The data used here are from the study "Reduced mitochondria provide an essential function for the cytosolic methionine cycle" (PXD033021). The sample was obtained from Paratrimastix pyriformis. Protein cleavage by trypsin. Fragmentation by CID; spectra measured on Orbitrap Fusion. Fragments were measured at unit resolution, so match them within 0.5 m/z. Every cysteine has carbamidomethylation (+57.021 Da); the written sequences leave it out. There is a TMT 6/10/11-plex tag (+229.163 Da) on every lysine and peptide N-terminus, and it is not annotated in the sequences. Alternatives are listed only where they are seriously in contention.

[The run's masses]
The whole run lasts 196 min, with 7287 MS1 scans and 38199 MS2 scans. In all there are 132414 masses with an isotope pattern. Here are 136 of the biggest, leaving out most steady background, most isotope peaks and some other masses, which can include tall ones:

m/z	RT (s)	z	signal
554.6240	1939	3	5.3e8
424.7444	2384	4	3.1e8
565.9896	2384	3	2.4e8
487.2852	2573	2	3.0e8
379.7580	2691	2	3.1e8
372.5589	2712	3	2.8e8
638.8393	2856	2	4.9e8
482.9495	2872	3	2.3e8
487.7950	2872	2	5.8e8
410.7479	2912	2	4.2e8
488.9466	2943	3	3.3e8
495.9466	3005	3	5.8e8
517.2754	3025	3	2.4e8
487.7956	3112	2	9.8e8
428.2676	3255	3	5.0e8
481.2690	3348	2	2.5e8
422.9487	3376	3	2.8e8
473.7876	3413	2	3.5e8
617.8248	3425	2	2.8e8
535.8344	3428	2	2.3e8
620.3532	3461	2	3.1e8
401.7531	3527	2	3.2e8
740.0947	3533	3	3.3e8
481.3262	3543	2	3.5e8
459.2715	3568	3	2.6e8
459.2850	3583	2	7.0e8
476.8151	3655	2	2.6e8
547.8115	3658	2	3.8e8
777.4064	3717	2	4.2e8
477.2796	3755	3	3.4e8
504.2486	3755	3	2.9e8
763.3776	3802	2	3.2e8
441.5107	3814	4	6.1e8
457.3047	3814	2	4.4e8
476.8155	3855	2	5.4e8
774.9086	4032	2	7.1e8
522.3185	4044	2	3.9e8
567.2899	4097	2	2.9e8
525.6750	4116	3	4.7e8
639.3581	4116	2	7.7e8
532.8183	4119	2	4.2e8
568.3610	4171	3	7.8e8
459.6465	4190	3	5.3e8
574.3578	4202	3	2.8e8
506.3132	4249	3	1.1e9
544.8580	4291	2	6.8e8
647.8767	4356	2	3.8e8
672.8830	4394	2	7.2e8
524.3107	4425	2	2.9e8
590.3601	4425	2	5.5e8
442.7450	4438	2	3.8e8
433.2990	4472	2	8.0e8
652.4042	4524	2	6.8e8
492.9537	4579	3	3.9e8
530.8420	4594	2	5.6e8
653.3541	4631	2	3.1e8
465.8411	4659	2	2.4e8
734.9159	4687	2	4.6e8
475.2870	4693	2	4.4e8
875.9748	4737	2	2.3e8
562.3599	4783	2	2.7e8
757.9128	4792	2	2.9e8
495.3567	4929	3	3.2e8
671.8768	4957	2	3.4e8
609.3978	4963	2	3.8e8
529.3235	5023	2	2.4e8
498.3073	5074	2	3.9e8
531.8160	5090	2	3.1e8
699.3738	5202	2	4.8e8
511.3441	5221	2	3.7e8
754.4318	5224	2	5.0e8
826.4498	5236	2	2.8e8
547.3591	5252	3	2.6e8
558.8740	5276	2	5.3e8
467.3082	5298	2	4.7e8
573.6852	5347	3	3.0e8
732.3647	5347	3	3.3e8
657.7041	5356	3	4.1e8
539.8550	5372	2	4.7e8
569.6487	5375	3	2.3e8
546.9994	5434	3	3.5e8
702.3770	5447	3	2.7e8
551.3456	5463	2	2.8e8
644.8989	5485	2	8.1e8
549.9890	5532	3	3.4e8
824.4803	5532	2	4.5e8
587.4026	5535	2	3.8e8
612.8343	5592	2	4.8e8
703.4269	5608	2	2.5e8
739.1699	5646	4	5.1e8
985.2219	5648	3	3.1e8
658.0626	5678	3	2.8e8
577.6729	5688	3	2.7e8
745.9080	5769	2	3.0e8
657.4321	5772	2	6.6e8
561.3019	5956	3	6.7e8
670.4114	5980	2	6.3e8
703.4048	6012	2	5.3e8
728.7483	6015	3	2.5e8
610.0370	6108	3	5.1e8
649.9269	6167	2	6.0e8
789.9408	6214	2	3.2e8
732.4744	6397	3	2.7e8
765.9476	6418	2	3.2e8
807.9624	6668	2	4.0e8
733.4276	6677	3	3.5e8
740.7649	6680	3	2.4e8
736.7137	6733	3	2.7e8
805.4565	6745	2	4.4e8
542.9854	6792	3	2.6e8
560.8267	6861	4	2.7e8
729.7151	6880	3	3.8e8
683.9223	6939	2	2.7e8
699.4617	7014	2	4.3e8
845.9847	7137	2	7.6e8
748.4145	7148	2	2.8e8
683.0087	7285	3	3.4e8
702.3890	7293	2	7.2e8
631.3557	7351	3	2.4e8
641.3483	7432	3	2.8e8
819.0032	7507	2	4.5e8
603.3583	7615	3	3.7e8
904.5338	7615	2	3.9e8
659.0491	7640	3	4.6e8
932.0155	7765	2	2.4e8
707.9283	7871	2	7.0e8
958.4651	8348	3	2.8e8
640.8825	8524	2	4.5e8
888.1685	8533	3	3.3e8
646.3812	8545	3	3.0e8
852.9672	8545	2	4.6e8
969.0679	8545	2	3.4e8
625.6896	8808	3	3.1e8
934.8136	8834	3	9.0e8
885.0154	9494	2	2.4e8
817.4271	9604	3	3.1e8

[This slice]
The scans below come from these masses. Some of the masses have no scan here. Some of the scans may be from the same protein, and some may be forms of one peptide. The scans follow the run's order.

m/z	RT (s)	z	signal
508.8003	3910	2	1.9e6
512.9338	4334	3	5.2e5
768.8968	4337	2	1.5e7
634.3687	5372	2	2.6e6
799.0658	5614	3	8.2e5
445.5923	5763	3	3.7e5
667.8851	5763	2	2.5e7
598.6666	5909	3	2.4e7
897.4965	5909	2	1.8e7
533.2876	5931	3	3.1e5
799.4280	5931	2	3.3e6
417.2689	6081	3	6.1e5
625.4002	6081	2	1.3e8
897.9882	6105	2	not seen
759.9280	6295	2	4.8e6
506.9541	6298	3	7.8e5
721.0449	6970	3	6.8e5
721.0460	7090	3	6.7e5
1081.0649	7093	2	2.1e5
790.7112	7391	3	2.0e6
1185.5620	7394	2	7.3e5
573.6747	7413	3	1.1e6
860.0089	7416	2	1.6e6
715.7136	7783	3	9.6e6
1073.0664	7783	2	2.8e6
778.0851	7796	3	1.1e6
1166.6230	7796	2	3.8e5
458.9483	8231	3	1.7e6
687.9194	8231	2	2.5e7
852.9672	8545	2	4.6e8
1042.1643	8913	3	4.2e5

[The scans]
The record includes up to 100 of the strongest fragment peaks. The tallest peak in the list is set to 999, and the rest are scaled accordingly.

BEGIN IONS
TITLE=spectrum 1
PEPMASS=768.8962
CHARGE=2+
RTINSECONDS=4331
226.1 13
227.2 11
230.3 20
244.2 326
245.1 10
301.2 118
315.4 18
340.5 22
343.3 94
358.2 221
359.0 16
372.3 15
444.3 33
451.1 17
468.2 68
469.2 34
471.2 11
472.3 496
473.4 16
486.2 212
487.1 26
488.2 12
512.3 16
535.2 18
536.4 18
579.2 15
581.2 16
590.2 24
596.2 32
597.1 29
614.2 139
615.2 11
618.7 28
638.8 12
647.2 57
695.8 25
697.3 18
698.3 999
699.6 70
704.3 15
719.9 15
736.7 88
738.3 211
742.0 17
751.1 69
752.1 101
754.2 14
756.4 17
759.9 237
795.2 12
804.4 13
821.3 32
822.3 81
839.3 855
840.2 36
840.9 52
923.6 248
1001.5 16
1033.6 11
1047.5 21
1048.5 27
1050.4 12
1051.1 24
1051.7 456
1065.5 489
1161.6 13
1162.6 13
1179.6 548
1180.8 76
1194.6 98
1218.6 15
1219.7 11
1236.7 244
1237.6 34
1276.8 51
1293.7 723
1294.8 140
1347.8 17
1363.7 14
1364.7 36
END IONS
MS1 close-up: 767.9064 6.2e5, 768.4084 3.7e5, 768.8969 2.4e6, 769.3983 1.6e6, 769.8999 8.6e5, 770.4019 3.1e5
Peaks accounted for: 244.2 (y2); 301.2 (y3); 358.2 (y4); 486.2 (y5); 614.2 (y6); 839.3 (y8); 1065.5 (y10); 1194.6 (y11); 343.3 (b1); 472.3 (b2); 698.3 (b4); 923.6 (b6); 1051.7 (b7); 1179.6 (b8); 1236.7 (b9); 1293.7 (b10); 468.2 (y5-H2O); 822.3 (y8-NH3); 1047.5 (y10-H2O); 1048.5 (y10-NH3); 1276.8 (b10-NH3); 444.3 (a2); 759.9 (prec-H2O 2+); 359.0 (y4 iso1); 473.4 (b2 iso1); 487.1 (y5 iso1); 615.2 (y6 iso1); 840.2 (y8 iso1); 1180.8 (b8 iso1); 1237.6 (b9 iso1); 1294.8 (b10 iso1)
Match: LEPEPQQQGGPQ (prob. 99%)

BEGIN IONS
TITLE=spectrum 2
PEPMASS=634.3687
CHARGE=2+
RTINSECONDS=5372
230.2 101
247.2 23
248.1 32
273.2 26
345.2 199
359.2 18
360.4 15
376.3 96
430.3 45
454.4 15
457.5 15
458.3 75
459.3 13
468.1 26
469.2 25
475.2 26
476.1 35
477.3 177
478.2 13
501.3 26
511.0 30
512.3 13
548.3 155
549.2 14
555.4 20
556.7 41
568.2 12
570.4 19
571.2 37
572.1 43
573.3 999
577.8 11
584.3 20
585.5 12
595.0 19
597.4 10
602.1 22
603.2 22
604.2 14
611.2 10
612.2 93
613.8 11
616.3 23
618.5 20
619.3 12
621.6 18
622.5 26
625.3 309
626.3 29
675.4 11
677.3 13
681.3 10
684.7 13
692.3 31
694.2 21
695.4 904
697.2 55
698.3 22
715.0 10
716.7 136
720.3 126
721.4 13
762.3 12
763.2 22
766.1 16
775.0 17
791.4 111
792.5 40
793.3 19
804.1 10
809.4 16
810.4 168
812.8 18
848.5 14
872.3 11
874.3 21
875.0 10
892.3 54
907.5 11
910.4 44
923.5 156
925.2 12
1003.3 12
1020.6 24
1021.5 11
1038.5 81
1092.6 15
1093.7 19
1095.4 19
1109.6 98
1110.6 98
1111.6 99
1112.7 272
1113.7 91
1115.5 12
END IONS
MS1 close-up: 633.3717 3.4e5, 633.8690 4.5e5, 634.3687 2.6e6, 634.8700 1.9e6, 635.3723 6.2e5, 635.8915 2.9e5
Peaks accounted for: 376.3 (y1); 477.3 (y2); 548.3 (y3); 695.4 (y4); 810.4 (y5); 923.5 (y6); 345.2 (b1); 458.3 (b2); 573.3 (b3); 720.3 (b4); 791.4 (b5); 892.3 (b6); 555.4 (b3-H2O); 430.3 (a2); 625.3 (prec-H2O 2+); 478.2 (y2 iso1); 549.2 (y3 iso1); 721.4 (b4 iso1)
Match: DLDFATK (prob. 99%)

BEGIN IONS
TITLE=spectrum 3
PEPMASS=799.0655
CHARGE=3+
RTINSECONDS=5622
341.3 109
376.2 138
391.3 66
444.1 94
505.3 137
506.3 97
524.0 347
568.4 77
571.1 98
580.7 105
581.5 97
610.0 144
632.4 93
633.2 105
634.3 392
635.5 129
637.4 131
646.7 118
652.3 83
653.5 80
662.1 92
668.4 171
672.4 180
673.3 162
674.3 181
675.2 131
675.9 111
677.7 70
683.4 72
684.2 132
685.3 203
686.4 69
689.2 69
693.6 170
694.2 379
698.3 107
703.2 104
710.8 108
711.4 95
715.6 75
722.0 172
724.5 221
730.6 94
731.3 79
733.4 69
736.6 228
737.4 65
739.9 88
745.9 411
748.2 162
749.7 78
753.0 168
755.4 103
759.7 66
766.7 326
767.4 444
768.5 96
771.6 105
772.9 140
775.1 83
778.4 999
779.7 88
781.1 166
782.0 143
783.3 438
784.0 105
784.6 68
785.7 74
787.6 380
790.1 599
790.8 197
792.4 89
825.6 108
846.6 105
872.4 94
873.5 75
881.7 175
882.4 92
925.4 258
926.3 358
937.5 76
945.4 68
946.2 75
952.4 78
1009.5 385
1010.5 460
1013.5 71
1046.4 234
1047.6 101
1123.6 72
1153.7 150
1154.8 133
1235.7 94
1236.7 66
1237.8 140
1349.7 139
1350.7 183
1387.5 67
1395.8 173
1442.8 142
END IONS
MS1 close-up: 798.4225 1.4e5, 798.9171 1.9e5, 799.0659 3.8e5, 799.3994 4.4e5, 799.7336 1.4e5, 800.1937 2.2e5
Peaks accounted for: none
Match: unidentified

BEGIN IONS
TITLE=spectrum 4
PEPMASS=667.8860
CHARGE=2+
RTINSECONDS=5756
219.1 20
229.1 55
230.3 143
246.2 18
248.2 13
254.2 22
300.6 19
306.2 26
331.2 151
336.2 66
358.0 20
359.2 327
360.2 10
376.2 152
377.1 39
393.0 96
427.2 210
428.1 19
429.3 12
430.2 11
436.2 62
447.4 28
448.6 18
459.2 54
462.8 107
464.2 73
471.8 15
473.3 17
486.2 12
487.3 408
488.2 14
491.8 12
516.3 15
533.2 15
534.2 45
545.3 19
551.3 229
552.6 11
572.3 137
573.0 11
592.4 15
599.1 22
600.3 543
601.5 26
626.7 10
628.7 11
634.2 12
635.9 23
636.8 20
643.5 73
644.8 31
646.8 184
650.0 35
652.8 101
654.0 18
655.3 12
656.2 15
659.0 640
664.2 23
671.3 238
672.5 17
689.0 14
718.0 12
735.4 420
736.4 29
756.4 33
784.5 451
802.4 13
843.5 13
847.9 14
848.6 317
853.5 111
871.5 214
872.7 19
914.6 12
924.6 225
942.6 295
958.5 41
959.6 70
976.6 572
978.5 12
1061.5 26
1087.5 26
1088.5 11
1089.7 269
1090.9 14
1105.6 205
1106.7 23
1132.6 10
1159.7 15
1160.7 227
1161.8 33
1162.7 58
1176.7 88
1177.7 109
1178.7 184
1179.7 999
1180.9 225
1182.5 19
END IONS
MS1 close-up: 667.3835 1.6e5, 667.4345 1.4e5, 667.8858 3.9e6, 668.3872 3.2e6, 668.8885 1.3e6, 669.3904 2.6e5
Peaks accounted for: 464.2 (y4); 551.3 (y5); 664.2 (y6); 735.4 (y7); 848.6 (y8); 976.6 (y9); 359.2 (b1); 487.3 (b2); 600.3 (b3); 671.3 (b4); 784.5 (b5); 871.5 (b6); 942.6 (b7); 1089.7 (b8); 1160.7 (b9); 229.1 (y2-NH3); 376.2 (y3-NH3); 958.5 (y9-H2O); 959.6 (y9-NH3); 853.5 (b6-H2O); 924.6 (b7-H2O); 331.2 (a1); 459.2 (a2); 572.3 (a3); 643.5 (a4); 756.4 (a5); 1061.5 (a8); 659.0 (prec-H2O 2+); 360.2 (b1 iso1); 377.1 (y3-NH3 iso1); 488.2 (b2 iso1); 672.5 (b4 iso1); 736.4 (y7 iso1); 1161.8 (b9 iso1)
Match: EQLAISAFAR (prob. 99%)

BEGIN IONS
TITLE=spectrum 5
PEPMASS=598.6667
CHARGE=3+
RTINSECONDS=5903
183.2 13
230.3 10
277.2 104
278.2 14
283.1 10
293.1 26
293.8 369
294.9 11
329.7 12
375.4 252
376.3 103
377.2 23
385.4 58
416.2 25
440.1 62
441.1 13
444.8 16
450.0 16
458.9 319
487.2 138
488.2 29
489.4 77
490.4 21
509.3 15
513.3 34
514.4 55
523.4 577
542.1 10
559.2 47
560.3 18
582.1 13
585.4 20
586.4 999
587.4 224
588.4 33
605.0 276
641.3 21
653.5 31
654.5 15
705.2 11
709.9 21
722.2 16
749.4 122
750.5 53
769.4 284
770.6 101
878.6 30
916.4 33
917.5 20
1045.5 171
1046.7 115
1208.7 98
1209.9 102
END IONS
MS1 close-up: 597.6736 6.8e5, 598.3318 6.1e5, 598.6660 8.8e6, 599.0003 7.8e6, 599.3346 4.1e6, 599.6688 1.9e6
Peaks accounted for: 489.4 (y2); 586.4 (y3); 293.8 (y3 2+); 749.4 (y4); 375.4 (y4 2+); 878.6 (y5); 513.3 (y6 2+); 416.2 (b2); 487.2 (b3); 641.3 (b5); 769.4 (b6); 385.4 (b6 2+); 916.4 (b7); 458.9 (b7 2+); 1045.5 (b8); 523.4 (b8 2+); 1208.7 (b9); 605.0 (b9 2+); 653.5 (b10 2+); 709.9 (b11 2+); 514.4 (b8-H2O 2+); 488.2 (b3 iso1); 490.4 (y2 iso1); 587.4 (y3 iso1); 750.5 (y4 iso1); 770.6 (b6 iso1); 917.5 (b7 iso1); 1046.7 (b8 iso1)
Match: ADAPGQFEYPIK (prob. 99%)

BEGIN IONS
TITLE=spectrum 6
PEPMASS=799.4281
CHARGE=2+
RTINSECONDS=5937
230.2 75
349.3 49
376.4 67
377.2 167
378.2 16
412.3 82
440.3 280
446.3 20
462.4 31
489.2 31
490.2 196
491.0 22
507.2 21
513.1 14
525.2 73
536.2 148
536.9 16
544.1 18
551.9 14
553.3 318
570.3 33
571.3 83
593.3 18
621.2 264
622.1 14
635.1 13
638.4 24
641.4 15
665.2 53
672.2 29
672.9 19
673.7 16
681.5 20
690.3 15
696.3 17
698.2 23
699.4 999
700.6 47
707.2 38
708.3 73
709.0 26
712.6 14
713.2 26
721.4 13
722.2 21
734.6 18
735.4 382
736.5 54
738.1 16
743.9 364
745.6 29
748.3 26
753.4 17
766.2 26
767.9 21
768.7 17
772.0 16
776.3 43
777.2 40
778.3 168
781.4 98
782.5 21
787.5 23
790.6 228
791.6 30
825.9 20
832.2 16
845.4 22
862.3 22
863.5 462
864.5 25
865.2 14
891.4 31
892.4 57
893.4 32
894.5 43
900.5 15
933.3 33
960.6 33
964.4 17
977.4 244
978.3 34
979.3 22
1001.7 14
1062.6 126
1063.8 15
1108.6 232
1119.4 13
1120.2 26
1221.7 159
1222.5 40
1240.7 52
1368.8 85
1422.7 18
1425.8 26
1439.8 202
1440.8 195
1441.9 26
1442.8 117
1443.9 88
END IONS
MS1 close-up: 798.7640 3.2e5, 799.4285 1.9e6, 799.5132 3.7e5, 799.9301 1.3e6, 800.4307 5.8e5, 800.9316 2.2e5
Peaks accounted for: 376.4 (y1); 536.2 (y2); 665.2 (y3); 863.5 (y5); 977.4 (y6); 1108.6 (y7); 1221.7 (y8); 377.2 (b1); 490.2 (b2); 621.2 (b3); 735.4 (b4); 933.3 (b6); 1062.6 (b7); 748.3 (y4-H2O); 845.4 (y5-H2O); 349.3 (a1); 462.4 (a2); 790.6 (prec-H2O 2+); 378.2 (b1 iso1); 622.1 (b3 iso1); 736.5 (b4 iso1); 864.5 (y5 iso1); 978.3 (y6 iso1); 1063.8 (b7 iso1)
Match: FLMNPTECK (prob. 99%)

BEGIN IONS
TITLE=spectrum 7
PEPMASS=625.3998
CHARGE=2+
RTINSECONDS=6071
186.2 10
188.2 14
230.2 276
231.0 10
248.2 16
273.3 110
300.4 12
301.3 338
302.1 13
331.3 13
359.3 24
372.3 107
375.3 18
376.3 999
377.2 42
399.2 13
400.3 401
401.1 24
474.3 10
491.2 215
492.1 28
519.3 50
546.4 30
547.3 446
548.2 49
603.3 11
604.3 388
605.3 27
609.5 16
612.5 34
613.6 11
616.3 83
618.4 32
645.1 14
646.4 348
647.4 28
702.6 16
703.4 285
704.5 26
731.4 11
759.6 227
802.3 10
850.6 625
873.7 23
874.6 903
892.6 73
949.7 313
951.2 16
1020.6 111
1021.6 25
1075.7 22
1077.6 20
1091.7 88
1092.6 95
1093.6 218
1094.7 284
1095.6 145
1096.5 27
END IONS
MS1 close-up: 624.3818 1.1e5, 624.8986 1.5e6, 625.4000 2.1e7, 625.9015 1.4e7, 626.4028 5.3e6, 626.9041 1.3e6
Peaks accounted for: 376.3 (y1); 491.2 (y2); 604.3 (y3); 703.4 (y4); 850.6 (y5); 949.7 (y6); 301.3 (b1); 400.3 (b2); 547.3 (b3); 646.4 (b4); 759.6 (b5); 874.6 (b6); 359.3 (y1-NH3); 273.3 (a1); 372.3 (a2); 519.3 (a3); 618.4 (a4); 616.3 (prec-H2O 2+); 377.2 (y1 iso1); 401.1 (b2 iso1); 492.1 (y2 iso1); 548.2 (b3 iso1); 605.3 (y3 iso1); 647.4 (b4 iso1); 704.5 (y4 iso1)
Match: AVFVIDK (prob. 99%)

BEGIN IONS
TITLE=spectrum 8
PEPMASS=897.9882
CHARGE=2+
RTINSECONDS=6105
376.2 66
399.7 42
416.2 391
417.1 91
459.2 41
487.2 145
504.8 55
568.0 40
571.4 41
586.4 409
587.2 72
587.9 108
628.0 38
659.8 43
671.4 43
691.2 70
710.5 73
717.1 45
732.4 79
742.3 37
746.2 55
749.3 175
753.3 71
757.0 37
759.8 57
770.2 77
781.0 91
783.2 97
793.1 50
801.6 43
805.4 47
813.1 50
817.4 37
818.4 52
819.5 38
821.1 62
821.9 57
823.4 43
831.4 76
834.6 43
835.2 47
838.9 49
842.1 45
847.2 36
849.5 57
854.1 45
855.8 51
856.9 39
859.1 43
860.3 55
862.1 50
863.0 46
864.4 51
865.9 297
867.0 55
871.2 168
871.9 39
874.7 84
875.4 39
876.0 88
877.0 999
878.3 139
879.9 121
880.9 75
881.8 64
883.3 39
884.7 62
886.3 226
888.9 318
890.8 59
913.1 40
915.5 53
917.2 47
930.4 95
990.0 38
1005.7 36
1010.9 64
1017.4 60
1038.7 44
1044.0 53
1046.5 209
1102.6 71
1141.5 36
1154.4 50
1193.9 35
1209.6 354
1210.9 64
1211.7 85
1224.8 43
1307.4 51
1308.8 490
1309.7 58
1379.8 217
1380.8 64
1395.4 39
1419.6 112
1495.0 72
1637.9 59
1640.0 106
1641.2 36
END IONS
Relative to scan 5, this peptide measures about 0.98 Da heavier. Recurring here: that scan's b2, b3, y3, y4 and y5.
Peaks accounted for: 376.2 (y1); 586.4 (y3); 749.3 (y4); 878.3 (y5); 1211.7 (y8); 1308.8 (y9); 1379.8 (y10); 416.2 (b2); 487.2 (b3); 1046.5 (b8); 1209.6 (b9); 1419.6 (b11); 732.4 (y4-NH3); 753.3 (b6-NH3); 459.2 (a3); 888.9 (prec-H2O 2+); 417.1 (b2 iso1); 587.2 (y3 iso1); 1309.7 (y9 iso1); 1380.8 (y10 iso1)
Match: ADAPGQ[+0.9840]FEYPIK (prob. 98%)

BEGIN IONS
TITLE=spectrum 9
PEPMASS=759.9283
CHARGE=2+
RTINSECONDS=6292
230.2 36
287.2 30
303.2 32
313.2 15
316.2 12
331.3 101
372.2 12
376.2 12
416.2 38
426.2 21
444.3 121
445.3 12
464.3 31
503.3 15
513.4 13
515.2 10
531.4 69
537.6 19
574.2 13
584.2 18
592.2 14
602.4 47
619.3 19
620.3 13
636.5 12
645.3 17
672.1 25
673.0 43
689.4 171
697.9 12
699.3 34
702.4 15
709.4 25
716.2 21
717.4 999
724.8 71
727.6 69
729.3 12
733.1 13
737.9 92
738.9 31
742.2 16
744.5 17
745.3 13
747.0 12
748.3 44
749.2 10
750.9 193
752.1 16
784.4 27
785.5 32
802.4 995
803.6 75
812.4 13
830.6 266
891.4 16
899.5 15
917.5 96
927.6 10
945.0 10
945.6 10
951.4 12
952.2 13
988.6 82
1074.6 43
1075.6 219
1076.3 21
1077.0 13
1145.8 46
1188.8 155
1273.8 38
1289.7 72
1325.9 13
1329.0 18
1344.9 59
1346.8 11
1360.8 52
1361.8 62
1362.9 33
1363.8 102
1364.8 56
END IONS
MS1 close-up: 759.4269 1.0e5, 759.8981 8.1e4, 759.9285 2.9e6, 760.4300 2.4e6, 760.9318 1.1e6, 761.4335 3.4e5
Peaks accounted for: 689.4 (y6); 802.4 (y7); 917.5 (y8); 988.6 (y9); 1075.6 (y10); 1188.8 (y11); 331.3 (b1); 444.3 (b2); 531.4 (b3); 602.4 (b4); 717.4 (b5); 830.6 (b6); 1074.6 (b8); 1145.8 (b9); 1273.8 (b10); 1344.9 (b11); 785.5 (y7-NH3); 426.2 (b2-H2O); 699.3 (b5-H2O); 303.2 (a1); 416.2 (a2); 750.9 (prec-H2O 2+)
Match: TISADLPFAQAR (prob. 99%)

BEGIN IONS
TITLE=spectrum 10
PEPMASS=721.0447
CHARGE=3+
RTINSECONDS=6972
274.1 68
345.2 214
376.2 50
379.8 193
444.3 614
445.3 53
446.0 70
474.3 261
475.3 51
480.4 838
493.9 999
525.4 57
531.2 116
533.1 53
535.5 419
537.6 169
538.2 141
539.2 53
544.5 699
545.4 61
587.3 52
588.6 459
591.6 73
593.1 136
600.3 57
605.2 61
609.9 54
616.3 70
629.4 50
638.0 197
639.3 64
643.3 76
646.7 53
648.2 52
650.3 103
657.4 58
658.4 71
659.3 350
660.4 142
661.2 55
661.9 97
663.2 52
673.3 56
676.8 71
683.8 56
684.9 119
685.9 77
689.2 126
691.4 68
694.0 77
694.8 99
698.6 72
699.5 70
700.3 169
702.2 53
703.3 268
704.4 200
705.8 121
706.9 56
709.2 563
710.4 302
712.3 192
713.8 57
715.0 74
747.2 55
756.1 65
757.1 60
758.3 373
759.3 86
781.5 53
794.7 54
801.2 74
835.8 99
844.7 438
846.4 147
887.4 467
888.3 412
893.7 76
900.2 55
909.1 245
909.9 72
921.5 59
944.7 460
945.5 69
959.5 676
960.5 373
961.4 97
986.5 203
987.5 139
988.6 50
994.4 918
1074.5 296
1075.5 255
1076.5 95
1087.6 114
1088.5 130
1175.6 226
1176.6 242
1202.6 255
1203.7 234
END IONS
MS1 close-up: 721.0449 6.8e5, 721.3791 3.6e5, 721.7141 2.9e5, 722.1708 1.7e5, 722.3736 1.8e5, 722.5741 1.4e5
Peaks accounted for: 274.1 (y2); 345.2 (y3); 474.3 (y4); 587.3 (y5); 959.5 (y8); 480.4 (y8 2+); 1074.5 (y9); 538.2 (y9 2+); 1175.6 (y10); 588.6 (y10 2+); 638.0 (y11 2+); 702.2 (y12 2+); 531.2 (b3); 659.3 (b4); 758.3 (b5); 379.8 (b5 2+); 887.4 (b6); 444.3 (b6 2+); 986.5 (b7); 493.9 (b7 2+); 1087.6 (b8); 544.5 (b8 2+); 1202.6 (b9); 650.3 (b10 2+); 844.7 (b13 2+); 909.1 (b14 2+); 944.7 (b15 2+); 994.4 (b16 2+); 535.5 (b8-H2O 2+); 475.3 (y4 iso1); 660.4 (b4 iso1); 759.3 (b5 iso1); 960.5 (y8 iso1); 987.5 (b7 iso1); 1075.5 (y9 iso1); 1203.7 (b9 iso1)
Match: MGIQVEVTDPM[+15.9949]QLEAVR (prob. 99%)

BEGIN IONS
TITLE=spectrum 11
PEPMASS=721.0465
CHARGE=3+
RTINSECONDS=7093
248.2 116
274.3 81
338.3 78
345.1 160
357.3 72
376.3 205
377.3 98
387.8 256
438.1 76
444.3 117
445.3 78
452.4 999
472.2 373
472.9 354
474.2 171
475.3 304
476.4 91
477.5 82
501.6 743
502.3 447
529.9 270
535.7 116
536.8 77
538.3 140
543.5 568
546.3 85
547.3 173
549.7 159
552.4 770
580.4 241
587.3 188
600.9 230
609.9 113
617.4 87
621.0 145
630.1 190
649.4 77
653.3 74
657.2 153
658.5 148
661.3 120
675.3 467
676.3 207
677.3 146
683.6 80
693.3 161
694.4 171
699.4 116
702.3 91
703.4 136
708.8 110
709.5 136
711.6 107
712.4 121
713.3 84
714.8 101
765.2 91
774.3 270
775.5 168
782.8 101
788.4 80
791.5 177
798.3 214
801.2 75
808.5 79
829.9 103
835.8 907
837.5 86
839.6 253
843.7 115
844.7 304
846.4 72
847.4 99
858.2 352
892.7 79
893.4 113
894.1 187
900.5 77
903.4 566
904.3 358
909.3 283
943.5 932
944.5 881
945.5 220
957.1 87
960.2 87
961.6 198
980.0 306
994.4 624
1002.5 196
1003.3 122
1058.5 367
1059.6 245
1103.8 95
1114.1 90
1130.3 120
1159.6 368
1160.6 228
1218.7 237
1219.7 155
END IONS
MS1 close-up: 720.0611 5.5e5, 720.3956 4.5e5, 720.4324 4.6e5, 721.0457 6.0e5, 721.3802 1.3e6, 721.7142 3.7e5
The same precursor as scan 10, but 2 min later. A modification may sit on another residue here, which would move the fragments between the two sites. The peaks in common include that scan's b13 2+, b16 2+, y2, y3, y4 and y5.
Peaks accounted for: 274.3 (y2); 345.1 (y3); 474.2 (y4); 587.3 (y5); 846.4 (y7); 943.5 (y8); 472.2 (y8 2+); 1058.5 (y9); 529.9 (y9 2+); 1159.6 (y10); 580.4 (y10 2+); 694.4 (y12 2+); 893.4 (y16 2+); 547.3 (b3); 675.3 (b4); 338.3 (b4 2+); 903.4 (b6); 1002.5 (b7); 552.4 (b8 2+); 1218.7 (b9); 609.9 (b9 2+); 844.7 (b13 2+); 994.4 (b16 2+); 543.5 (b8-H2O 2+); 600.9 (b9-H2O 2+); 649.4 (b10-H2O 2+); 676.3 (b4 iso1); 904.3 (b6 iso1); 1003.3 (b7 iso1); 1059.6 (y9 iso1); 1160.6 (y10 iso1); 1219.7 (b9 iso1)
Match: M[+15.9949]GIQVEVTDPMQLEAVR (prob. 99%)

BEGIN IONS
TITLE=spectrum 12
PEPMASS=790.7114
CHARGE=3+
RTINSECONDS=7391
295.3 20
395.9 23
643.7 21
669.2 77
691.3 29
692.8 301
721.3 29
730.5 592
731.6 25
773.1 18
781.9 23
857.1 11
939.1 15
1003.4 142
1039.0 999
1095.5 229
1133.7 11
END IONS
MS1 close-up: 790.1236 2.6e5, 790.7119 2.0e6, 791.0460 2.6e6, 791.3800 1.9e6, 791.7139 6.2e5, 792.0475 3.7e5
Peaks accounted for: 691.3 (b4); 395.9 (b5 2+); 1003.4 (b15 2+); 1095.5 (b17 2+); 781.9 (y13-H2O 2+)
Match: YAQVVPEMTDHPDYEAIY (prob. 90%)

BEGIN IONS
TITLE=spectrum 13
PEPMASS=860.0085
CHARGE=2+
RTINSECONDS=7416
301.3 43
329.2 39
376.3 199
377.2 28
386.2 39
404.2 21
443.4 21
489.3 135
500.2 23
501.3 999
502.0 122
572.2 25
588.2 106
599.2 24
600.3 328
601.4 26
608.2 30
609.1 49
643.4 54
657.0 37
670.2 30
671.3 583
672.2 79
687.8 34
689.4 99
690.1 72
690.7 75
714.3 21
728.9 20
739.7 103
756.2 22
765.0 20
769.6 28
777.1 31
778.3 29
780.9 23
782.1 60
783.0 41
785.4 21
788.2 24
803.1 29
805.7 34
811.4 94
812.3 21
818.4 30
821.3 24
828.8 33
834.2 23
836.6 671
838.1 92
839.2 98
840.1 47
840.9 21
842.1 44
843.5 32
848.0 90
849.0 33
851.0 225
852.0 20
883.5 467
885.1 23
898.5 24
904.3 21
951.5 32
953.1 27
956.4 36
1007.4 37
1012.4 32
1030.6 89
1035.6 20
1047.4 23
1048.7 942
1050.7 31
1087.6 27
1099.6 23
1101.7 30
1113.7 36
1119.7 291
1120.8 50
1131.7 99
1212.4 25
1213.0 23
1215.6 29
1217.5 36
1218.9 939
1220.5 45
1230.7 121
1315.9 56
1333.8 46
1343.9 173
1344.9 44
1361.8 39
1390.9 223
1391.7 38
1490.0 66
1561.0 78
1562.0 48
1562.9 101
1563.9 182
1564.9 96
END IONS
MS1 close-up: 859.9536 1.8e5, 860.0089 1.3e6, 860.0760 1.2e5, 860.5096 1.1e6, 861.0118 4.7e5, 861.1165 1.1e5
Peaks accounted for: 376.3 (y1); 489.3 (y2); 588.2 (y3); 689.4 (y4); 836.6 (y5); 951.5 (y6); 1048.7 (y7); 1119.7 (y8); 1218.9 (y9); 1333.8 (y10); 1390.9 (y11); 329.2 (b1); 386.2 (b2); 501.3 (b3); 600.3 (b4); 671.3 (b5); 883.5 (b7); 1030.6 (b8); 1131.7 (b9); 1230.7 (b10); 1343.9 (b11); 1101.7 (y8-H2O); 1113.7 (b9-H2O); 301.3 (a1); 643.4 (a5); 851.0 (prec-H2O 2+); 377.2 (y1 iso1); 601.4 (b4 iso1); 672.2 (b5 iso1); 1120.8 (y8 iso1); 1344.9 (b11 iso1); 1391.7 (y11 iso1)
Match: VGDVAPDFTVLK (prob. 99%)

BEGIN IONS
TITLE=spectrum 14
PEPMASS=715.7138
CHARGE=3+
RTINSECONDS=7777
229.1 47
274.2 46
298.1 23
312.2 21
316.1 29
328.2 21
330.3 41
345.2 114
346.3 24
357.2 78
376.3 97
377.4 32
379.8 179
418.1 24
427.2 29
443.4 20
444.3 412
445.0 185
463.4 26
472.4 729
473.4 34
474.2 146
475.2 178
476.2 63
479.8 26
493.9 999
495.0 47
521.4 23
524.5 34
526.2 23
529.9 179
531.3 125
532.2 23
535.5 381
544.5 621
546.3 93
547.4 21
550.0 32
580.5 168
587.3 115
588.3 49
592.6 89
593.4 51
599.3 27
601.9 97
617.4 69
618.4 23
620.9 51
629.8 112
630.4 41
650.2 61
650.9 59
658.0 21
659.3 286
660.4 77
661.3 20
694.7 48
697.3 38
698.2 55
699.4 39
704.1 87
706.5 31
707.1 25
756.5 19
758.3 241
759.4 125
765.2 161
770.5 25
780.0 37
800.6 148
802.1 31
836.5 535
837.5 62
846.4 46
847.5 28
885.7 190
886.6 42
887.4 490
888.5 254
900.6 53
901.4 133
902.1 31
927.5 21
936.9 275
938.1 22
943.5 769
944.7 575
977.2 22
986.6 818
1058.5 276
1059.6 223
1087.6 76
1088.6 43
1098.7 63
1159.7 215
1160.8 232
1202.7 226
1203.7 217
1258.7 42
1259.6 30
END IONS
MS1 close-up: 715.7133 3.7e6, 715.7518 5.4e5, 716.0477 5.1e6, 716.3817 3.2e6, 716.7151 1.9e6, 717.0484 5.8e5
Against scan 10, this peptide measures about 15.99 Da lighter. Recurring here: scan 10's b7 2+, b8, b8 2+, b9, y2, y3, y4 and y5. Moved by the same mass, divided by the ion's charge: that scan's b13 2+ to 836.5, b14 2+ to 901.4, b15 2+ to 936.9, y8 to 943.5, y8 2+ to 472.4.
Peaks accounted for: 274.2 (y2); 345.2 (y3); 474.2 (y4); 587.3 (y5); 846.4 (y7); 943.5 (y8); 472.4 (y8 2+); 1058.5 (y9); 529.9 (y9 2+); 1159.7 (y10); 580.5 (y10 2+); 1258.7 (y11); 629.8 (y11 2+); 418.1 (b2); 531.3 (b3); 659.3 (b4); 758.3 (b5); 379.8 (b5 2+); 887.4 (b6); 444.3 (b6 2+); 493.9 (b7 2+); 1087.6 (b8); 544.5 (b8 2+); 1202.7 (b9); 601.9 (b9 2+); 780.0 (b12 2+); 836.5 (b13 2+); 901.4 (b14 2+); 936.9 (b15 2+); 535.5 (b8-H2O 2+); 532.2 (b3 iso1); 588.3 (y5 iso1); 660.4 (b4 iso1); 759.4 (b5 iso1); 847.5 (y7 iso1); 888.5 (b6 iso1); 944.7 (y8 iso1); 1059.6 (y9 iso1); 1088.6 (b8 iso1); 1259.6 (y11 iso1)
Match: MGIQVEVTDPMQLEAVR (prob. 99%)

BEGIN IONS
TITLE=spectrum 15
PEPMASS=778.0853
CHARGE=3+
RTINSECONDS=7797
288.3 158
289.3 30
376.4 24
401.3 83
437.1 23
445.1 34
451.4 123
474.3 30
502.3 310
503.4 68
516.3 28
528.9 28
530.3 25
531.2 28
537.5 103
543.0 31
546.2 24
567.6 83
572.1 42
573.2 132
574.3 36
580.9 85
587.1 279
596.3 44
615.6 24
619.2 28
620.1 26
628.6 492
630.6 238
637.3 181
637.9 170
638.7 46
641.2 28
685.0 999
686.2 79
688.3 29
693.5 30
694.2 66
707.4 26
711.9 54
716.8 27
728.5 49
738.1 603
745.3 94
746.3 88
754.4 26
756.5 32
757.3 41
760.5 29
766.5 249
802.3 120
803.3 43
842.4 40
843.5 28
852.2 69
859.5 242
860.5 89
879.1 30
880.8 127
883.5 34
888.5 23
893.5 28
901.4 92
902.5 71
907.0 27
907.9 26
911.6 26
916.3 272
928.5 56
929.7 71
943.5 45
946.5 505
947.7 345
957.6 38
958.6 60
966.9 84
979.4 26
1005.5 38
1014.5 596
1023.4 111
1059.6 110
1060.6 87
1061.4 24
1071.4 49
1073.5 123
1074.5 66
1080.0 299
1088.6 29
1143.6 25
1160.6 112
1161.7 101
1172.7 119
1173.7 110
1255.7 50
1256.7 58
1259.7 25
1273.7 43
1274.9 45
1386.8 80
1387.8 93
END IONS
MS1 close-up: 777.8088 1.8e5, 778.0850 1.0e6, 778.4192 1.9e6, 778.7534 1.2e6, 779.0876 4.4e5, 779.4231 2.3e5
Peaks accounted for: 288.3 (y2); 401.3 (y3); 502.3 (y4); 745.3 (y7); 859.5 (y8); 946.5 (y9); 1059.6 (y10); 530.3 (y10 2+); 1160.6 (y11); 580.9 (y11 2+); 1259.7 (y12); 474.3 (b2); 688.3 (b4); 802.3 (b5); 901.4 (b6); 451.4 (b6 2+); 958.6 (b7); 1073.5 (b8); 537.5 (b8 2+); 1172.7 (b9); 587.1 (b9 2+); 1273.7 (b10); 637.3 (b10 2+); 1386.8 (b11); 916.3 (b16 2+); 966.9 (b17 2+); 1023.4 (b18 2+); 1080.0 (b19 2+); 928.5 (y9-H2O); 883.5 (b6-H2O); 628.6 (b10-H2O 2+); 685.0 (b11-H2O 2+); 573.2 (y5 or b3); 630.6 (y12 2+ or y6); 880.8 (y17 2+ or b15 2+); 503.4 (y4 iso1); 803.3 (b5 iso1); 860.5 (y8 iso1); 1060.6 (y10 iso1); 1074.5 (b8 iso1); 1161.7 (y11 iso1); 1173.7 (b9 iso1)
Match: MIVDNVGDVTISNDGATILR (prob. 99%)

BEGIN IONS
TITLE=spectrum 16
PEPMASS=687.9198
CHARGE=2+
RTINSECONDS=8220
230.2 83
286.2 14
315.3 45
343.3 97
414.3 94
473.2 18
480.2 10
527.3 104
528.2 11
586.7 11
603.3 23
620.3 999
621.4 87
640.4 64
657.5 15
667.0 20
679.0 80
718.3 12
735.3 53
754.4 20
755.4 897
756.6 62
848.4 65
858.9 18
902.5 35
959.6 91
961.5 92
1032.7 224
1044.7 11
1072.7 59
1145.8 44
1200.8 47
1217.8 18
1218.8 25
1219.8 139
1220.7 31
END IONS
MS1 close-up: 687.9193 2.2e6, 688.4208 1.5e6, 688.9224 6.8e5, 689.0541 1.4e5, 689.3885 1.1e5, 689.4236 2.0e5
Peaks accounted for: 473.2 (y4); 620.3 (y5); 735.3 (y6); 848.4 (y7); 961.5 (y8); 1032.7 (y9); 343.3 (b1); 414.3 (b2); 527.3 (b3); 640.4 (b4); 755.4 (b5); 902.5 (b6); 959.6 (b7); 1072.7 (b8); 1200.8 (b9); 603.3 (y5-NH3); 315.3 (a1); 679.0 (prec-H2O 2+); 528.2 (b3 iso1); 621.4 (y5 iso1)
Match: IALLDFGLQR (prob. 99%)

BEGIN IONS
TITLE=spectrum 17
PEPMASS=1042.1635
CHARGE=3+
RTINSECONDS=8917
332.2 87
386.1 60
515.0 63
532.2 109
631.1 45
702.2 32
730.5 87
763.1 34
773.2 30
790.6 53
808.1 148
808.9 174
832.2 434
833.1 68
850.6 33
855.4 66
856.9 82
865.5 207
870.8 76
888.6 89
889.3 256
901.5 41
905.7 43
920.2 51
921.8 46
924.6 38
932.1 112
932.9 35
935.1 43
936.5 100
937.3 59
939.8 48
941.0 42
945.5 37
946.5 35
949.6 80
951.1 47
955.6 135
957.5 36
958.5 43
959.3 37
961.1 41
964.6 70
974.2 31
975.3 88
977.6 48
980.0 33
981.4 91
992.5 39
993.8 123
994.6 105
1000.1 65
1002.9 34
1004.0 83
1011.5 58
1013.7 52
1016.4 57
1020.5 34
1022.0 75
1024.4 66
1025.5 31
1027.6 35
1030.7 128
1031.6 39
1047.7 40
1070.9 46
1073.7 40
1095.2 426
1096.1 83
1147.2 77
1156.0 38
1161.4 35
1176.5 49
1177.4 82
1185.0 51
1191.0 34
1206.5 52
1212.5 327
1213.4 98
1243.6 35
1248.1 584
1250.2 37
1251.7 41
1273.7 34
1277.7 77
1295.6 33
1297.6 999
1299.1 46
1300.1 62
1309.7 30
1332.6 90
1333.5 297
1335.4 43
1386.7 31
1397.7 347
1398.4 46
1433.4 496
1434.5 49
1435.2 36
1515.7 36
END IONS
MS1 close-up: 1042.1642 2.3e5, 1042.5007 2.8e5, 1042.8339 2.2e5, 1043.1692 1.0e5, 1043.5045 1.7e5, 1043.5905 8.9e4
Peaks accounted for: 332.2 (y3); 532.2 (y5); 936.5 (y9); 790.6 (b5); 856.9 (b13 2+); 1095.2 (b17 2+); 1212.5 (b19 2+); 1248.1 (b20 2+); 1297.6 (b21 2+); 1332.6 (b22 2+); 937.3 (y9 iso1)
Match: YAQVVPEMTDHPDYEAIYAAVAEANQ (prob. 90%)

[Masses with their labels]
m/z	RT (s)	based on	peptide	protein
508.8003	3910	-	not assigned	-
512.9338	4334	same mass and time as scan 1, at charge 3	LEPEPQQQGGPQ	T-complex protein 1 subunit alpha (A0ABQ8UGI0)
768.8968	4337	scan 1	LEPEPQQQGGPQ	T-complex protein 1 subunit alpha (A0ABQ8UGI0)
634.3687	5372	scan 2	DLDFATK	Thiol peroxidase (A0ABQ8UNY7)
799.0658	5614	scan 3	not assigned	-
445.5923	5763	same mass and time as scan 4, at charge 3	EQLAISAFAR	T-complex protein 1 subunit alpha (A0ABQ8UGI0)
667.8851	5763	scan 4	EQLAISAFAR	T-complex protein 1 subunit alpha (A0ABQ8UGI0)
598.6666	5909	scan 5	ADAPGQFEYPIK	T-complex protein 1 subunit alpha (A0ABQ8UGI0)
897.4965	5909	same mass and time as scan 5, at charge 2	ADAPGQFEYPIK	T-complex protein 1 subunit alpha (A0ABQ8UGI0)
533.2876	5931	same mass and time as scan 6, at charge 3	FLMNPTECK	T-complex protein 1 subunit alpha (A0ABQ8UGI0)
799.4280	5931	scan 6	FLMNPTECK	T-complex protein 1 subunit alpha (A0ABQ8UGI0)
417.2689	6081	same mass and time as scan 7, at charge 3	AVFVIDK	Thiol peroxidase (A0ABQ8UNY7)
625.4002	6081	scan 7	AVFVIDK	Thiol peroxidase (A0ABQ8UNY7)
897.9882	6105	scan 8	ADAPGQ[+0.9840]FEYPIK	T-complex protein 1 subunit alpha (A0ABQ8UGI0)
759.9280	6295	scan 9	TISADLPFAQAR	Thiol peroxidase (A0ABQ8UNY7)
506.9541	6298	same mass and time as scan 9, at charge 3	TISADLPFAQAR	Thiol peroxidase (A0ABQ8UNY7)
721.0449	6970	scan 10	MGIQVEVTDPM[+15.9949]QLEAVR	T-complex protein 1 subunit alpha (A0ABQ8UGI0)
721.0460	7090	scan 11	M[+15.9949]GIQVEVTDPMQLEAVR	T-complex protein 1 subunit alpha (A0ABQ8UGI0)
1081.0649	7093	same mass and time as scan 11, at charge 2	M[+15.9949]GIQVEVTDPMQLEAVR	T-complex protein 1 subunit alpha (A0ABQ8UGI0)
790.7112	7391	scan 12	YAQVVPEMTDHPDYEAIY	Thiol peroxidase (A0ABQ8UNY7)
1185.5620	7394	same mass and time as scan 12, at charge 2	YAQVVPEMTDHPDYEAIY	Thiol peroxidase (A0ABQ8UNY7)
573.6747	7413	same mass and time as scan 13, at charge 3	VGDVAPDFTVLK	Thiol peroxidase (A0ABQ8UNY7)
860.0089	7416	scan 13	VGDVAPDFTVLK	Thiol peroxidase (A0ABQ8UNY7)
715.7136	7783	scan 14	MGIQVEVTDPMQLEAVR	T-complex protein 1 subunit alpha (A0ABQ8UGI0)
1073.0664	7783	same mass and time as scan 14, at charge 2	MGIQVEVTDPMQLEAVR	T-complex protein 1 subunit alpha (A0ABQ8UGI0)
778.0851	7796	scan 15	MIVDNVGDVTISNDGATILR	T-complex protein 1 subunit alpha (A0ABQ8UGI0)
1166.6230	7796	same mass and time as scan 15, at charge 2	MIVDNVGDVTISNDGATILR	T-complex protein 1 subunit alpha (A0ABQ8UGI0)
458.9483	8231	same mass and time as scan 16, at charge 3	IALLDFGLQR	T-complex protein 1 subunit alpha (A0ABQ8UGI0)
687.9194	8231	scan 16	IALLDFGLQR	T-complex protein 1 subunit alpha (A0ABQ8UGI0)
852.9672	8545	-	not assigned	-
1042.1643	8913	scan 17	YAQVVPEMTDHPDYEAIYAAVAEANQ	Thiol peroxidase (A0ABQ8UNY7)

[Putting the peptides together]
- Scans 1, 4, 5, 6, 8, 10, 11, 14, 15 and 16: 7 peptides of T-complex protein 1 subunit alpha (PAPYR_5916, A0ABQ8UGI0). These scans cover residues 69-77, 429-448, 569-580, 621-630, 635-651, 822-831 and 922-933 of its 933 residues.
- Scans 2, 7, 9, 12, 13 and 17: 6 peptides of Thiol peroxidase (PAPYR_3549, A0ABQ8UNY7). These scans cover residues 23-34, 83-94, 114-120, 134-140 and 146-171 of its 171 residues.